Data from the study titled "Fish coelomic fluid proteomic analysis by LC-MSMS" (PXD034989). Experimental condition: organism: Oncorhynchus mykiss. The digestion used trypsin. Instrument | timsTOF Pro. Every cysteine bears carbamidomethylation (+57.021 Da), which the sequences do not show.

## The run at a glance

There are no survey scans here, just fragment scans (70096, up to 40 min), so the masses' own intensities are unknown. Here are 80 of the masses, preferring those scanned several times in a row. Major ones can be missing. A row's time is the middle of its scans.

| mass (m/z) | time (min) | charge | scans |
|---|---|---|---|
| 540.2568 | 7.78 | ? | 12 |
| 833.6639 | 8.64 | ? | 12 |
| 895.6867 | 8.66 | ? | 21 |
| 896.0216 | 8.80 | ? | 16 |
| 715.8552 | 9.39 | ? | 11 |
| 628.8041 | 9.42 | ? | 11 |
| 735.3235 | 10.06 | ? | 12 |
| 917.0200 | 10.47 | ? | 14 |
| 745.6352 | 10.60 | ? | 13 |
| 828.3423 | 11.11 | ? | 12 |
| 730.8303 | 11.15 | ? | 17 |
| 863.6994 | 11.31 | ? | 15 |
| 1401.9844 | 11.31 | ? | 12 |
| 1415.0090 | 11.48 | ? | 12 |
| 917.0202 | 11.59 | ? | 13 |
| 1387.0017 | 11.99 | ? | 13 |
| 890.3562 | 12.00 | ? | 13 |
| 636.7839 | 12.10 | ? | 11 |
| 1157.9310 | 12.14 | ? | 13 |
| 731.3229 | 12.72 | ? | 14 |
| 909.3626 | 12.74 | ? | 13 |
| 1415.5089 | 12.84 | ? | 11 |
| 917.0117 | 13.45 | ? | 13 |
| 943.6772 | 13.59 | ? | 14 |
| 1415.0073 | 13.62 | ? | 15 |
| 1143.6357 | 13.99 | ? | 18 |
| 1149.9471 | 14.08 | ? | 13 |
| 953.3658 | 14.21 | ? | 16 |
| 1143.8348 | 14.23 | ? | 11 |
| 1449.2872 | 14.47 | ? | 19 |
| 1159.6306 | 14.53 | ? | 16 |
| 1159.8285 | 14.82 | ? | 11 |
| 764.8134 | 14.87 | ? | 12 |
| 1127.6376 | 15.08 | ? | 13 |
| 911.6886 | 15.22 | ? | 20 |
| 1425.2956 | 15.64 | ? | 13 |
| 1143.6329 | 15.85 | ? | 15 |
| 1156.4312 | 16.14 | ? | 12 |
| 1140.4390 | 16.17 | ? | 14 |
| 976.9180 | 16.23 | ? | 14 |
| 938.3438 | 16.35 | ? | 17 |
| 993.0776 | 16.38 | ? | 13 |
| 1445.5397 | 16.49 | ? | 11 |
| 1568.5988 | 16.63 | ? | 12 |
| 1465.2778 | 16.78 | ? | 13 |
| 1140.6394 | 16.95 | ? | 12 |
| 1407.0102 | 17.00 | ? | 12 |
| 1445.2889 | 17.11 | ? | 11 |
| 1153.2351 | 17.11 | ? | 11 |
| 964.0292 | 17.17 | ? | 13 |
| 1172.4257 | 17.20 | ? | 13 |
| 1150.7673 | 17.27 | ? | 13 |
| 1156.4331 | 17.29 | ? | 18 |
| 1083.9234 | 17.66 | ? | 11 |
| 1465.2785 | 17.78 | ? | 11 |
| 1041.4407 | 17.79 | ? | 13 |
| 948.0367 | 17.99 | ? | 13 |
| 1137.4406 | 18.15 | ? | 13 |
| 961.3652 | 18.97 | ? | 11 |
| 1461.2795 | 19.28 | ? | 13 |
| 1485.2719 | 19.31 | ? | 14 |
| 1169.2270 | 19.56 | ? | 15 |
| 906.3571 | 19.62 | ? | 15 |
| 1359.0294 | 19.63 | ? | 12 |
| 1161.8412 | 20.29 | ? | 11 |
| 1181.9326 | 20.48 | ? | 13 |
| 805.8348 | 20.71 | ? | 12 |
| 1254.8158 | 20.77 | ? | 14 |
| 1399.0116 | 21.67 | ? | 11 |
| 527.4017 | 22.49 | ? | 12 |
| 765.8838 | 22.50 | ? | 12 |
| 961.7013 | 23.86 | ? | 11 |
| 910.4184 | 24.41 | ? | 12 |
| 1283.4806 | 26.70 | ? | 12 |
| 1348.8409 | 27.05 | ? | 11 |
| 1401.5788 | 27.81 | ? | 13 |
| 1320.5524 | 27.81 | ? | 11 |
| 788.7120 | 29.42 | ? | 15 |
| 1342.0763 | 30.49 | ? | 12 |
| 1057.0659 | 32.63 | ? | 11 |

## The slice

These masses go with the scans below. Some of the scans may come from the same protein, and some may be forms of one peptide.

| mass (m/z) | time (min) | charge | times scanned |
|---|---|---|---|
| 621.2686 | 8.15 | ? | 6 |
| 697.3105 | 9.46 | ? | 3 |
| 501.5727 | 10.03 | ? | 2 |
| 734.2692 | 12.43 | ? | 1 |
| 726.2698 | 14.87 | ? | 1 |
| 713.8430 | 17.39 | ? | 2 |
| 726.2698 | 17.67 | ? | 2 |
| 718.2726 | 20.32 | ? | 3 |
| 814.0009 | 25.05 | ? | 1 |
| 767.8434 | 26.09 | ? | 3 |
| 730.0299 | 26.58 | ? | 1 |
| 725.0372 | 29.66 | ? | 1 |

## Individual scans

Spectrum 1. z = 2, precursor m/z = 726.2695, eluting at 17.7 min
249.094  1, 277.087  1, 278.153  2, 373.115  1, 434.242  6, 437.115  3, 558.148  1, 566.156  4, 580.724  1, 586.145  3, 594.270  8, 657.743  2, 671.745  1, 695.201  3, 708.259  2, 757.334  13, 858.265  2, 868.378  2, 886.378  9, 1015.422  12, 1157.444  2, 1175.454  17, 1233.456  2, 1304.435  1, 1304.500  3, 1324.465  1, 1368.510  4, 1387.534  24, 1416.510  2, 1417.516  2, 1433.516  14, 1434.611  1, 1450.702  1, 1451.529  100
Ranked matches:
* M(+15.99)ECEEYCGVMK, 0.99
From: Protein AMBP (GSONMT00013866001, A0A060YFZ1, Oncorhynchus mykiss)
Annotated peaks:
precursor+	1451.529
y9+	1175.454
y6+	757.334
y8+	1015.422
y7+	886.378
y5+	594.270
y4+	434.242
b4+	566.156
y10+	1304.500
b3+	437.115
b5+	695.201
y2+	278.153
b6+	858.265
y9-H2O+	1157.444
y7-H2O+	868.378
b3-CH4SO+	373.115
b2+	277.087
a2+	249.094

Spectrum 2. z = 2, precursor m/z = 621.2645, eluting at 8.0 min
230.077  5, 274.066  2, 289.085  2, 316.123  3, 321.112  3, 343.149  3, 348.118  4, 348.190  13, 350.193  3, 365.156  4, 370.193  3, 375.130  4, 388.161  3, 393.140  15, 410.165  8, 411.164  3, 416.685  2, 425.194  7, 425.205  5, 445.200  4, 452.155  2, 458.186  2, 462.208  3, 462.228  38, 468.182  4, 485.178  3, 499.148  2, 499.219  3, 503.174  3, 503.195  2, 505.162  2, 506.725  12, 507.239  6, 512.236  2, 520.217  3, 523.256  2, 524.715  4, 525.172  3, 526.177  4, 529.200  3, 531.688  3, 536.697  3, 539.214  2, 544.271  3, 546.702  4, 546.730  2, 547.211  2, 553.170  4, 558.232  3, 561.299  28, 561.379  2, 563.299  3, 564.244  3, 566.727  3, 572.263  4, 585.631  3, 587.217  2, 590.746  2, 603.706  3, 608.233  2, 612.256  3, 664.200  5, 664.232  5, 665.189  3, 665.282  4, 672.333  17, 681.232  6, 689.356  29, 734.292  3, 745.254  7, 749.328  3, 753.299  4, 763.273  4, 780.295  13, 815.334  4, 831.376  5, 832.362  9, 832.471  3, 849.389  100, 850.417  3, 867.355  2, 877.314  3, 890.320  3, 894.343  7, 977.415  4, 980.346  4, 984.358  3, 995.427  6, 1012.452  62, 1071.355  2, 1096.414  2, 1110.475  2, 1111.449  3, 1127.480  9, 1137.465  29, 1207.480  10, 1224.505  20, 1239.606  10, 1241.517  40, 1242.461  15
Ranked matches:
* NDYCQVNSNK, 0.99
From: Protein AMBP (GSONMT00013866001, A0A060YFZ1, Oncorhynchus mykiss)
Annotated peaks:
y7+	849.389
y8+	1012.452
precursor+	1241.517
y4+	462.228
y6+	689.356
y5+	561.299
y6-NH3+	672.333
b3+	393.140
b6+	780.295
y3+	348.190
y8++	506.725
y7-NH3+	832.362
y9+	1127.480
b7+	894.343
y7++	425.194
y8-NH3+	995.427
b5+	681.232
b2+	230.077
y7-H2O+	831.376
b5-NH3+	664.200
b3-H2O+	375.130
b6-NH3+	763.273
y4-NH3+	445.200
b4+	553.170
precursor-H2O++	612.256
a4+	525.172
y5-NH3+	544.271
b7-NH3+	877.314
int NSN	316.123
y9++	564.244
y7-NH3++	416.685

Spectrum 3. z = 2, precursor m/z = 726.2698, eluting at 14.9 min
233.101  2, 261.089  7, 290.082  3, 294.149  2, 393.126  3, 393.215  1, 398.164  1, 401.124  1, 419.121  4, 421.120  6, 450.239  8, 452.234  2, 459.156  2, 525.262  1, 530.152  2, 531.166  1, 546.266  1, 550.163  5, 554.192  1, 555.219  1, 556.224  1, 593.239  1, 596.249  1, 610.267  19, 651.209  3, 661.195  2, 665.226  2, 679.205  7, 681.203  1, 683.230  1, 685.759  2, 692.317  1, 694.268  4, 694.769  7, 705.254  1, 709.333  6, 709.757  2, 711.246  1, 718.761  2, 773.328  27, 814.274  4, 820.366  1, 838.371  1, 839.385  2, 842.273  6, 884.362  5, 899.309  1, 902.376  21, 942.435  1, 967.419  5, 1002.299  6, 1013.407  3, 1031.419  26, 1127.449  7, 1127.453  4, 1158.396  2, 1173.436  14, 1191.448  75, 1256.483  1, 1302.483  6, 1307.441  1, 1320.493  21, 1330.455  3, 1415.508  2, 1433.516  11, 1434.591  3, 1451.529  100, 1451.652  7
Ranked matches:
* MECEEYCGVM(+15.99)K, 0.99
From: Protein AMBP (GSONMT00013866001, A0A060YFZ1, Oncorhynchus mykiss)
Annotated peaks:
precursor+	1451.529
y9+	1191.448
y6+	773.328
y8+	1031.419
y7+	902.376
y10+	1320.493
y5+	610.267
y9-H2O+	1173.436
y4+	450.239
y9-CH4SO+	1127.449
precursor-CH4SO++ iso1	694.769
b5+	679.205
b2+	261.089
b6+	842.273
y6-CH4SO+	709.333
y10-H2O+	1302.483
b3+	421.120
b7+	1002.299
b4+	550.163
y8-CH4SO+	967.419
y7-H2O+	884.362
precursor-CH4SO++	694.268
a6+	814.274
int ECE	419.121
a3+	393.126
int EC	290.082
a5+	651.209
y8-H2O+	1013.407
b9+	1158.396
y2+	294.149
b5-H2O+	661.195
y5-CH4SO+	546.266
y5-NH3+	593.239
y3+	393.215
y7-CH4SO+	838.371

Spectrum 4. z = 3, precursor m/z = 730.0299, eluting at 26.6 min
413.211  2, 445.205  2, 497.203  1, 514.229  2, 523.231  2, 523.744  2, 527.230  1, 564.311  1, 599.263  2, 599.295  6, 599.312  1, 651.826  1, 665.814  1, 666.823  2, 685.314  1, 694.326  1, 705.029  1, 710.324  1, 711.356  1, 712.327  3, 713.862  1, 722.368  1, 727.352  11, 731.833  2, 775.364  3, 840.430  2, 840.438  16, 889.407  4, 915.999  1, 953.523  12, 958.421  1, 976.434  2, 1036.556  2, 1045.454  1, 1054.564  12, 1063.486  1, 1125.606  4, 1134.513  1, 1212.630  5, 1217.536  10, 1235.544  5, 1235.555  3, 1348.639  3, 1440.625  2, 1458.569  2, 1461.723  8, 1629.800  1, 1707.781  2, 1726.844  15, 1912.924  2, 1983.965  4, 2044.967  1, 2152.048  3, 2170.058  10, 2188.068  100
Ranked matches:
* GFEKPSENSSATLLQWHEK, 0.99
From: Actin-related protein 2/3 complex subunit 5 (A0A8C7WKL0, Oncorhynchus mykiss)
Annotated peaks:
precursor+	2188.068
y6+	840.438
y15+	1726.844
y7+	953.523
y8+	1054.564
y5+	727.352
b12-H2O+	1217.536
b14+	1461.723
y4+	599.295
y10+	1212.630
b8+	889.407
y17+	1983.965
y9+	1125.606
b12+	1235.555
b13+	1348.639
b7+	775.364
y8-H2O+	1036.556
b17+	1912.924
y3+	413.211
b10-H2O++	523.231
b9+	976.434
b8++	445.205
b9-H2O+	958.421
y14+	1629.800
b13-H2O++	665.814
y5-NH3+	710.324
b10-H2O+	1045.454
b14-H2O++	722.368
b11+	1134.513

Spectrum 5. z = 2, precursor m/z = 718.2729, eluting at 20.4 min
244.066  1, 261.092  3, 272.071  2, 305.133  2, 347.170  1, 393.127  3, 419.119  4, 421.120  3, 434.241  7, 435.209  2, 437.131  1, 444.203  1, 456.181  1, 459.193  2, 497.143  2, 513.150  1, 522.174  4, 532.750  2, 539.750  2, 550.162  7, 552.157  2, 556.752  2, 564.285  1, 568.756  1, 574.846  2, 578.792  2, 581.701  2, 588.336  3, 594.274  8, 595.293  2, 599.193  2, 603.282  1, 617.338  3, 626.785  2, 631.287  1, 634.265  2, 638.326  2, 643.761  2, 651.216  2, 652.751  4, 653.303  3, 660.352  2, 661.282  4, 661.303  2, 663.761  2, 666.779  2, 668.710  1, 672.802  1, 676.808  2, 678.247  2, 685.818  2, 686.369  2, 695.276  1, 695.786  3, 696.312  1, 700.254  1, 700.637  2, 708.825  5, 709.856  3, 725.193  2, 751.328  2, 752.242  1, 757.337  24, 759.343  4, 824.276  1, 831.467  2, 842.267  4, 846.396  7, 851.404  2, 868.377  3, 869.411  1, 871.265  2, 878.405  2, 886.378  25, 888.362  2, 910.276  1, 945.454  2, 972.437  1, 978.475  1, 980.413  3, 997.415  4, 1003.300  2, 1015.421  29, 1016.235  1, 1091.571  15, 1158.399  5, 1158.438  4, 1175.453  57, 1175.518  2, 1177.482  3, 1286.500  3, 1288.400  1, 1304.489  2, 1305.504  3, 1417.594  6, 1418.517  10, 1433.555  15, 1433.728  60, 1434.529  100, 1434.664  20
Compared with scan 1, the neutral mass is about 15.99 Da lighter. The peaks in common include that scan's y4+, y5+, y6+, y7+, y8+, y9+ and y10+. Moved by the same mass: that scan's b2+ to 261.092, b3+ to 421.120, b4+ to 550.162, b6+ to 842.267.
Ranked matches:
* MECEEYCGVMK, 0.99
From: Protein AMBP (GSONMT00013866001, A0A060YFZ1, Oncorhynchus mykiss)
Annotated peaks:
y9+	1175.453
y8+	1015.421
y7+	886.378
y6+	757.337
y5+	594.274
b4+	550.162
y4+	434.241
b9+	1158.399
y9-NH3+	1158.438
b6+	842.267
y8-H2O+	997.415
y10++	652.751
b3+	421.120
b2+	261.092
a3+	393.127
y7-H2O+	868.377
y10+	1304.489

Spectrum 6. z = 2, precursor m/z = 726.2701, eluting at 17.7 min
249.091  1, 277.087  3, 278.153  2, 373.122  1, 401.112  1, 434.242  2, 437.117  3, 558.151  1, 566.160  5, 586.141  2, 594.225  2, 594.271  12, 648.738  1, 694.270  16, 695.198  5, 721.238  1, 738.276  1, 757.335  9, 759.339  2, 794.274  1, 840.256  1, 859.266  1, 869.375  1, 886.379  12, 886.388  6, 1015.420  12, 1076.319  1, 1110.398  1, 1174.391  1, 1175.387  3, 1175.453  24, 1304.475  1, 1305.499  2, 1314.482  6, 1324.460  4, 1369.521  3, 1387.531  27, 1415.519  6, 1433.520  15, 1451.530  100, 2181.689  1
The same precursor as scan 1 and at about the same time. Recurring here: that scan's y2+, y4+, y5+, y6+, y7+, y8+, y9+ and y10+.
Ranked matches:
* M(+15.99)ECEEYCGVMK, 0.99
From: Protein AMBP (GSONMT00013866001, A0A060YFZ1, Oncorhynchus mykiss)
Annotated peaks:
precursor+	1451.530
y9+	1175.453
precursor-CH4SO++	694.270
y7+	886.379
y5+	594.271
y8+	1015.420
y6+	757.335
b5+	695.198
b4+	566.160
b3+	437.117
b2+	277.087
y2+	278.153
y4+	434.242
b9+	1174.391
b6-H2O+	840.256
a2+	249.091
y10+	1304.475

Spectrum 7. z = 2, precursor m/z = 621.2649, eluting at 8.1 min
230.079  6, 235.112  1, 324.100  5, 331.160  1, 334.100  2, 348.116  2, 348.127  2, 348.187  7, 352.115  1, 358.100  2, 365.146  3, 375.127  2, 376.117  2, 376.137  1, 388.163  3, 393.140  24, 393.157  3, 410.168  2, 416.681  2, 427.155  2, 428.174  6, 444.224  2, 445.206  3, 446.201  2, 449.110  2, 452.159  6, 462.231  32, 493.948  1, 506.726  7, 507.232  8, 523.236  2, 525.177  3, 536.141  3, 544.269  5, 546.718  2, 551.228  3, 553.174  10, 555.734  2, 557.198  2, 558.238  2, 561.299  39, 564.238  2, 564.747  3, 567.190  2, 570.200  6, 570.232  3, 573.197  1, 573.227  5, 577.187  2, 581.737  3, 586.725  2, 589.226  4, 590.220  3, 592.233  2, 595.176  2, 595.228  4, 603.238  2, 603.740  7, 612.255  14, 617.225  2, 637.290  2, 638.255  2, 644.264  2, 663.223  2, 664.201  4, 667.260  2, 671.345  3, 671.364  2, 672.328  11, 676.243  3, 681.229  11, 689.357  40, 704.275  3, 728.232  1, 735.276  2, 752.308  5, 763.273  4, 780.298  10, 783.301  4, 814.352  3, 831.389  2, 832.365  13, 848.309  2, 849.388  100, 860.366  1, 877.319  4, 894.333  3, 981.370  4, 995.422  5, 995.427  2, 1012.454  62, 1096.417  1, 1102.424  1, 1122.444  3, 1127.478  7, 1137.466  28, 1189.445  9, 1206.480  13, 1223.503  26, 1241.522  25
Same precursor as scan 2 and at about the same time. Shared peaks include that scan's y4+, y5+, y6+, y7+, y8+, y8++, y9+ and y9++.
Ranked matches:
* NDYCQVNSNK, 0.99
From: Protein AMBP (GSONMT00013866001, A0A060YFZ1, Oncorhynchus mykiss)
Annotated peaks:
y7+	849.388
y8+	1012.454
y6+	689.357
y5+	561.299
y4+	462.231
precursor+	1241.522
b3+	393.140
precursor-H2O++	612.255
y7-NH3+	832.365
y6-NH3+	672.328
b5+	681.229
b4+	553.174
b6+	780.298
y8++ iso1	507.232
y3+	348.187
y8++	506.726
y9+	1127.478
b2+	230.079
int YCQ	452.159
int YC	324.100
y5-NH3+	544.269
b5-NH3+	664.201
b6-NH3+	763.273
b8+	981.370
b7-NH3+	877.319
y4-NH3+	445.206
int YCQV	551.228
int CQV	388.163
a3+	365.146
y6-H2O+	671.345
b4-NH3+	536.141
a4+	525.177
b7+	894.333
b5-H2O+	663.223
b3-H2O+	375.127
y8-NH3+	995.427
b3-NH3+	376.117
y4-H2O+	444.224
y9++	564.238
y9-NH3++	555.734
int DYCQ	567.190
y7-NH3++	416.681
y3-NH3+	331.160

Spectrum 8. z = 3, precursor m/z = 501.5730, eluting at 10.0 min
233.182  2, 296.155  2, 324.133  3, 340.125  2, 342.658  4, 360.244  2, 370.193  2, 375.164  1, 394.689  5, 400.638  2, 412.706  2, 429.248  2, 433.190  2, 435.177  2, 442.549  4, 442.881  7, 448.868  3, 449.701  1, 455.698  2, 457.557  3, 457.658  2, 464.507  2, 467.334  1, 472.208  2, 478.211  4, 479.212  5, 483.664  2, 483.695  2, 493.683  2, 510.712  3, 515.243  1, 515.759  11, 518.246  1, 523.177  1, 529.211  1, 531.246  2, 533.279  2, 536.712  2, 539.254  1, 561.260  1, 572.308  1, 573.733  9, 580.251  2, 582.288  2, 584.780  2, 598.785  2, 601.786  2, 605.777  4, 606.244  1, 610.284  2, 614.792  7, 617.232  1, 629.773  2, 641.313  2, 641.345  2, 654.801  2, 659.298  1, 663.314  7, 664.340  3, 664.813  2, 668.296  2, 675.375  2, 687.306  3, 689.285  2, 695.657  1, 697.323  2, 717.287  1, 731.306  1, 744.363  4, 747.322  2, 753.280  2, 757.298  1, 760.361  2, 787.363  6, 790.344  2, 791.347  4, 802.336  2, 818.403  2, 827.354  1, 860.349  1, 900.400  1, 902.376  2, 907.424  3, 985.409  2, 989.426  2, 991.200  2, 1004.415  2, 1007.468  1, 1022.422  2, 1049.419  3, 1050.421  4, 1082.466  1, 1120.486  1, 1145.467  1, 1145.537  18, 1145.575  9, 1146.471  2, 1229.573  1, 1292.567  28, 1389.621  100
Ranked matches:
* LPM(+15.99)DSRPCTGQPK, 0.90
From: Protein AMBP (GSONMT00013866001, A0A060YFZ1, Oncorhynchus mykiss)
Annotated peaks:
y12+	1389.621
y11+	1292.567
y10+	1145.537
y9++	515.759
b8-H2O++	478.211
y4+	429.248

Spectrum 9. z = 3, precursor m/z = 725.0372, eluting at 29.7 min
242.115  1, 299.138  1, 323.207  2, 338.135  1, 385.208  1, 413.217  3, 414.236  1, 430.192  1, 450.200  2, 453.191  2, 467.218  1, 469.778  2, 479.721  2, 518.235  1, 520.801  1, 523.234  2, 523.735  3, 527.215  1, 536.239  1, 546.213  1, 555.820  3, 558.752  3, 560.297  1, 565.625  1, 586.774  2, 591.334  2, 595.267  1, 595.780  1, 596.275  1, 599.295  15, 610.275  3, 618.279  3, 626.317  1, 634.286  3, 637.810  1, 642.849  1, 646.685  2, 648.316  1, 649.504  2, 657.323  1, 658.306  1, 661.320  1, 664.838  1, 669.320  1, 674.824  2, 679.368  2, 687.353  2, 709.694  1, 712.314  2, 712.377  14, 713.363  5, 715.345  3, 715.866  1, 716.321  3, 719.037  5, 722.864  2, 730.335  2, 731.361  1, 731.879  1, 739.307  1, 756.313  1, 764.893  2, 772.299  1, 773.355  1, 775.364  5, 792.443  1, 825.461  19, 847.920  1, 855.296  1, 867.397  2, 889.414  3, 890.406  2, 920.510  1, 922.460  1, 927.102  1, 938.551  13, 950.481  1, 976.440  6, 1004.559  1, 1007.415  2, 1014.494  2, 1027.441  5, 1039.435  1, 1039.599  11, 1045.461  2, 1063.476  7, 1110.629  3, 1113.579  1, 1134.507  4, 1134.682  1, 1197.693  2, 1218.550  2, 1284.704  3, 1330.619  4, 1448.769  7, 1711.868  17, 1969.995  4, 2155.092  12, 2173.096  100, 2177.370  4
Ranked matches:
* GFEKPSENSSATLLLWHEK, 0.99
From: a variant or close relative of Actin-related protein 2/3 complex subunit 5 (A0A8C7WKL0, Oncorhynchus mykiss)
Annotated peaks:
precursor+	2173.096
y6+	825.461
y15+	1711.868
y4+	599.295
y5+	712.377
y7+	938.551
y8+	1039.599
b10+	1063.476
b9+	976.440
b7+	775.364
precursor-H2O+++	719.037
b13-H2O+	1330.619
b11+	1134.507
y3+	413.217
b11-H2O++	558.752
b10-NH3++	523.735
b12++	618.279
y9+	1110.629
y9++	555.820
b8+	889.414
y11+	1284.704
int WHE	453.191
b14-NH3++	722.864
b10-H2O++	523.234
y7++	469.778
b10-H2O+	1045.461
b9-H2O++	479.721
b13++	674.824
b12-NH3+	1218.550
b14++	731.361
y11++	642.849
y15-NH3++	847.920

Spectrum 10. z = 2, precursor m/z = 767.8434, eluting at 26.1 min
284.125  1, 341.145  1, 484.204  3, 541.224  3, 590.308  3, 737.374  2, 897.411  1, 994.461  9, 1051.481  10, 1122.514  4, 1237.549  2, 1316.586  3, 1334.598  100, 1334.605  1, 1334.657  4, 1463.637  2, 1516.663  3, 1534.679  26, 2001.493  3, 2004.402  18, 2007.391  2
Ranked matches:
* AEPDAGPCFGMVQR, 0.99
From: Protein AMBP (GSONMT00013866001, A0A060YFZ1, Oncorhynchus mykiss)
Annotated peaks:
y12+	1334.598
precursor+	1534.679
y9+	1051.481
y8+	994.461
y10+	1122.514
b5+	484.204
y5+	590.308
y12-H2O+	1316.586
b6+	541.224
y6+	737.374
y13+	1463.637
y11+	1237.549
int PDAG	341.145
y7+	897.411
int PDA	284.125

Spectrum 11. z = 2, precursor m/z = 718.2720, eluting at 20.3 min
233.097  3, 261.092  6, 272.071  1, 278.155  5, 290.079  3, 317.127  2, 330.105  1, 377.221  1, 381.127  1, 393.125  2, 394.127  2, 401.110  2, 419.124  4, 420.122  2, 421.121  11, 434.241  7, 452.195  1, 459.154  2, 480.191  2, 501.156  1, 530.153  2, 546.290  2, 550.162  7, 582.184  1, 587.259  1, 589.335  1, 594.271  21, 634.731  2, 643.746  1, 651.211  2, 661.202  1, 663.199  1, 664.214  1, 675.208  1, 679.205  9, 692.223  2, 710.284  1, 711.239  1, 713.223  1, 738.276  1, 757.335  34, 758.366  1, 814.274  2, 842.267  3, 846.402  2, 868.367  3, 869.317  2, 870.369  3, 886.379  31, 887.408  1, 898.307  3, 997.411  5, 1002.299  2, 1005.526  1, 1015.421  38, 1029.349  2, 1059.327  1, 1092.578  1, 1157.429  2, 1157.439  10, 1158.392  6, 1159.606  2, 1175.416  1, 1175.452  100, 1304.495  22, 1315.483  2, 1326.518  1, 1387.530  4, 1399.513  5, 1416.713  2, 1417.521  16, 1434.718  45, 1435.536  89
The same precursor as scan 5 and at about the same time. Recurring here: scan 5's b9+, y4+, y5+, y6+, y7+, y8+, y9+ and y10+.
Ranked matches:
* MECEEYCGVMK, 0.99
From: Protein AMBP (GSONMT00013866001, A0A060YFZ1, Oncorhynchus mykiss)
Annotated peaks:
y9+	1175.452
precursor+	1435.536
y8+	1015.421
y6+	757.335
y7+	886.379
y10+	1304.495
y5+	594.271
b3+	421.121
y9-H2O+	1157.439
b5+	679.205
y4+	434.241
b4+	550.162
b9+	1158.392
b2+	261.092
y8-H2O+	997.411
y2+	278.155
int ECE	419.124
a2+	233.097
b6+	842.267
y7-H2O+	868.367
int EC	290.079
int YCGV	480.191
int ECE-H2O	401.110
a5+	651.211
a6+	814.274
int CGV	317.127
b7+	1002.299
a3+	393.125
y10-H2O++	643.746
int CEEY	582.184
y3+	377.221
b5-H2O+	661.202
int EC-H2O	272.071
b8+	1059.327

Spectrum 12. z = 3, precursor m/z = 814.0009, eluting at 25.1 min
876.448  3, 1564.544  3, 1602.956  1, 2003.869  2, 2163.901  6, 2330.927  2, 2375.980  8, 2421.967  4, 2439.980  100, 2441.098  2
Ranked matches:
* M(+15.99)ECEEYCGVM(+15.99)KDPGEGEFLK, 0.60
From: Protein AMBP (GSONMT00013866001, A0A060YFZ1, Oncorhynchus mykiss), if the peptide is right
Annotated peaks:
precursor+	2439.980
y18+	2163.901
b12+	1564.544
y8+	876.448
y17+	2003.869

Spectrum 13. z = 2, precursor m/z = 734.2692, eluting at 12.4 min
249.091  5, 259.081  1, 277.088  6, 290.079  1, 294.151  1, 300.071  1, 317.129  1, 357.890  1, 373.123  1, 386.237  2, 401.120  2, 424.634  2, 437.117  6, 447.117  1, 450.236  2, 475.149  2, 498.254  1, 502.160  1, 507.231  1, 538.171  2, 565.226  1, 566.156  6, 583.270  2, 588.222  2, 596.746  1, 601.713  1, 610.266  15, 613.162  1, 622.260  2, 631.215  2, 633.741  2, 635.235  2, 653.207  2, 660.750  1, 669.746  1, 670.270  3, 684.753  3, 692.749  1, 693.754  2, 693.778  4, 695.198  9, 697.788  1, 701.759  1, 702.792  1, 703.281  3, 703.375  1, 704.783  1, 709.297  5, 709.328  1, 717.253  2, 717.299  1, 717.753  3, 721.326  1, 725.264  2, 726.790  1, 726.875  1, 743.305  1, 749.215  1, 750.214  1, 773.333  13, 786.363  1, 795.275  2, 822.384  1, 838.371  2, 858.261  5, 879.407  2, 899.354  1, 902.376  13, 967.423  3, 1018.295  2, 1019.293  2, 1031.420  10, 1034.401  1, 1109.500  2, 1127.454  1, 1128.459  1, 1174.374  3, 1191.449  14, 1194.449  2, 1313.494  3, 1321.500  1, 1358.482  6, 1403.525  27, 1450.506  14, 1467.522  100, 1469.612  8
Compared with scan 6, the neutral mass is about 16.00 Da heavier. The peaks in common include that scan's b2+, b3+, b4+, b5+ and b9+. Moved by the same mass: that scan's y2+ to 294.151, y4+ to 450.236, y5+ to 610.266, y6+ to 773.333, y7+ to 902.376.
Ranked matches:
* M(+15.99)ECEEYCGVM(+15.99)K, 0.99
From: Protein AMBP (GSONMT00013866001, A0A060YFZ1, Oncorhynchus mykiss)
Annotated peaks:
precursor+	1467.522
y5+	610.266
y9+	1191.449
y6+	773.333
y7+	902.376
y8+	1031.420
b5+	695.198
b4+	566.156
b3+	437.117
b2+	277.088
b6+	858.261
a2+	249.091
y8-CH4SO+	967.423
b9+	1174.374
precursor-H2O++	725.264
y4+	450.236
y4-CH4SO+	386.237
b7+ iso1	1019.293
b7+	1018.295
y9-CH4SO+ iso1	1128.459
y9-CH4SO+	1127.454
y2+	294.151
y10++	660.750
int CGV	317.129
b4-CH4SO+	502.160

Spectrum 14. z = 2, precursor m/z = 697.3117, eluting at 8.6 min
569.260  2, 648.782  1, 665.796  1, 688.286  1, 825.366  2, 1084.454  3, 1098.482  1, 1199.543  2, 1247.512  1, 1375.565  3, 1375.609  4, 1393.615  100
Ranked matches:
* HGTCQQISGDYK, 0.90
From: Protein AMBP (GSONMT00013866001, A0A060YFZ1, Oncorhynchus mykiss)
Annotated peaks:
precursor+	1393.615
b10+	1084.454
b7+	825.366
y5+	569.260
y10+	1199.543
y9+	1098.482
b11+	1247.512

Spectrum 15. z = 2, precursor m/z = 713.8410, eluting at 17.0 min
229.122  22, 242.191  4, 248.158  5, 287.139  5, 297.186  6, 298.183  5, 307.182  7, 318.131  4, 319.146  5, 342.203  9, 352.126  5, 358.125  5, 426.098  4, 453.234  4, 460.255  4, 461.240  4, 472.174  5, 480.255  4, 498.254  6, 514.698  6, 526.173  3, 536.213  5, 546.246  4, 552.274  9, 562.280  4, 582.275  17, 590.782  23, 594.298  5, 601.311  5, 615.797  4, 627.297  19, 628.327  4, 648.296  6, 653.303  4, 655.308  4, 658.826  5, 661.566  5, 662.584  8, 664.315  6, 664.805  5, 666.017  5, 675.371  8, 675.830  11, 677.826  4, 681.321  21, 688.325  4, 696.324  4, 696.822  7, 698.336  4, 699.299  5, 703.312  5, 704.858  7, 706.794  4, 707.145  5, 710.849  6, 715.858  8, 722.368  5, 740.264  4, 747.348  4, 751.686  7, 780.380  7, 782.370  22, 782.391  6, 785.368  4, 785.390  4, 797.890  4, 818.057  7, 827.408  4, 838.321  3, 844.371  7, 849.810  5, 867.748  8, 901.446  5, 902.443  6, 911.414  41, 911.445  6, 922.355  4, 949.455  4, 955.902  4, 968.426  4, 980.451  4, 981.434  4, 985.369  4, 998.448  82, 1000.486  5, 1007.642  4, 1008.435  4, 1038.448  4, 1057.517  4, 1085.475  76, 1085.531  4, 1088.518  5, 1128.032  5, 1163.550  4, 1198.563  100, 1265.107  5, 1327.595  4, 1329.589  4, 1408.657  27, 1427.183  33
Ranked matches:
* VELSSETSCSVTK, 0.99
From: Uncharacterized protein (A0A8C7RII4, Oncorhynchus mykiss)
Annotated peaks:
y11+	1198.563
y9+	998.448
y10+	1085.475
y8+	911.414
y11-H2O++	590.782
b2+	229.122
y7+	782.370
y6+	681.321
b6-H2O+	627.297
b3+	342.203
y12++	664.315
b5-H2O+	498.254
y5+	594.298
y2+	248.158
int SET	318.131
y9-H2O+	980.451
y12-H2O++	655.308
y9-NH3+	981.434
y12+	1327.595

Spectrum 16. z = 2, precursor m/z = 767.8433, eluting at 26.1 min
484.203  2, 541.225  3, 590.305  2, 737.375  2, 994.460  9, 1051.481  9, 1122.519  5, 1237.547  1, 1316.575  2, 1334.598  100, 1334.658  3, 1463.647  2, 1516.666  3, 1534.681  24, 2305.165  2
The same precursor as scan 10 and at about the same time. The peaks in common include scan 10's y5+, y6+, y8+, y9+, y10+, y11+, y12+ and y13+.
Ranked matches:
* AEPDAGPCFGMVQR, 0.99
From: Protein AMBP (GSONMT00013866001, A0A060YFZ1, Oncorhynchus mykiss)
Annotated peaks:
y12+	1334.598
precursor+	1534.681
y9+	1051.481
y8+	994.460
y10+	1122.519
b6+	541.225
y5+	590.305
y6+	737.375
y13+	1463.647
b5+	484.203
y11+	1237.547

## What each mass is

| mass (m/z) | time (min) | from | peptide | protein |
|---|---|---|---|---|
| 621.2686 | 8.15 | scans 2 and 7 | NDYCQVNSNK | Protein AMBP (A0A060YFZ1) |
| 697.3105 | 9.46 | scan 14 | HGTCQQISGDYK | Protein AMBP (A0A060YFZ1) |
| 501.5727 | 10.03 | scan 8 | LPM(+15.99)DSRPCTGQPK | Protein AMBP (A0A060YFZ1) |
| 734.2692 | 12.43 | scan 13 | M(+15.99)ECEEYCGVM(+15.99)K | Protein AMBP (A0A060YFZ1) |
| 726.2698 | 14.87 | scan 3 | MECEEYCGVM(+15.99)K | Protein AMBP (A0A060YFZ1) |
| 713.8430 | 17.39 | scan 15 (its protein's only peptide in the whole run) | VELSSETSCSVTK | Uncharacterized protein (A0A8C7RII4) (rests on one peptide) |
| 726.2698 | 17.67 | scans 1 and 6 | M(+15.99)ECEEYCGVMK | Protein AMBP (A0A060YFZ1) |
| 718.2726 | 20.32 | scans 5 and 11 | MECEEYCGVMK | Protein AMBP (A0A060YFZ1) |
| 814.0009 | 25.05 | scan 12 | M(+15.99)ECEEYCGVM(+15.99)KDPGEGEFLK (uncertain) | Protein AMBP (A0A060YFZ1), if the peptide is right |
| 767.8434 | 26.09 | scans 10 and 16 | AEPDAGPCFGMVQR | Protein AMBP (A0A060YFZ1) |
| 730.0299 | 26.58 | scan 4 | GFEKPSENSSATLLQWHEK | Actin-related protein 2/3 complex subunit 5 (A0A8C7WKL0) |
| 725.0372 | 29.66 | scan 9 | GFEKPSENSSATLLLWHEK | a variant or close relative of Actin-related protein 2/3 complex subunit 5 (A0A8C7WKL0) |

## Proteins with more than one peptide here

- Scans 1, 2, 3, 5, 6, 7, 8, 10, 11, 13, 14 and 16: 5 peptides of Protein AMBP (GSONMT00013866001, A0A060YFZ1, Oncorhynchus mykiss). These scans cover residues 87-98, 237-250, 293-305, 321-330 and 335-345 of its 356 residues. Scan 12 may belong here too.
- Scans 4 and 9: 2 peptides of Actin-related protein 2/3 complex subunit 5 (A0A8C7WKL0, Oncorhynchus mykiss) or of its close relatives.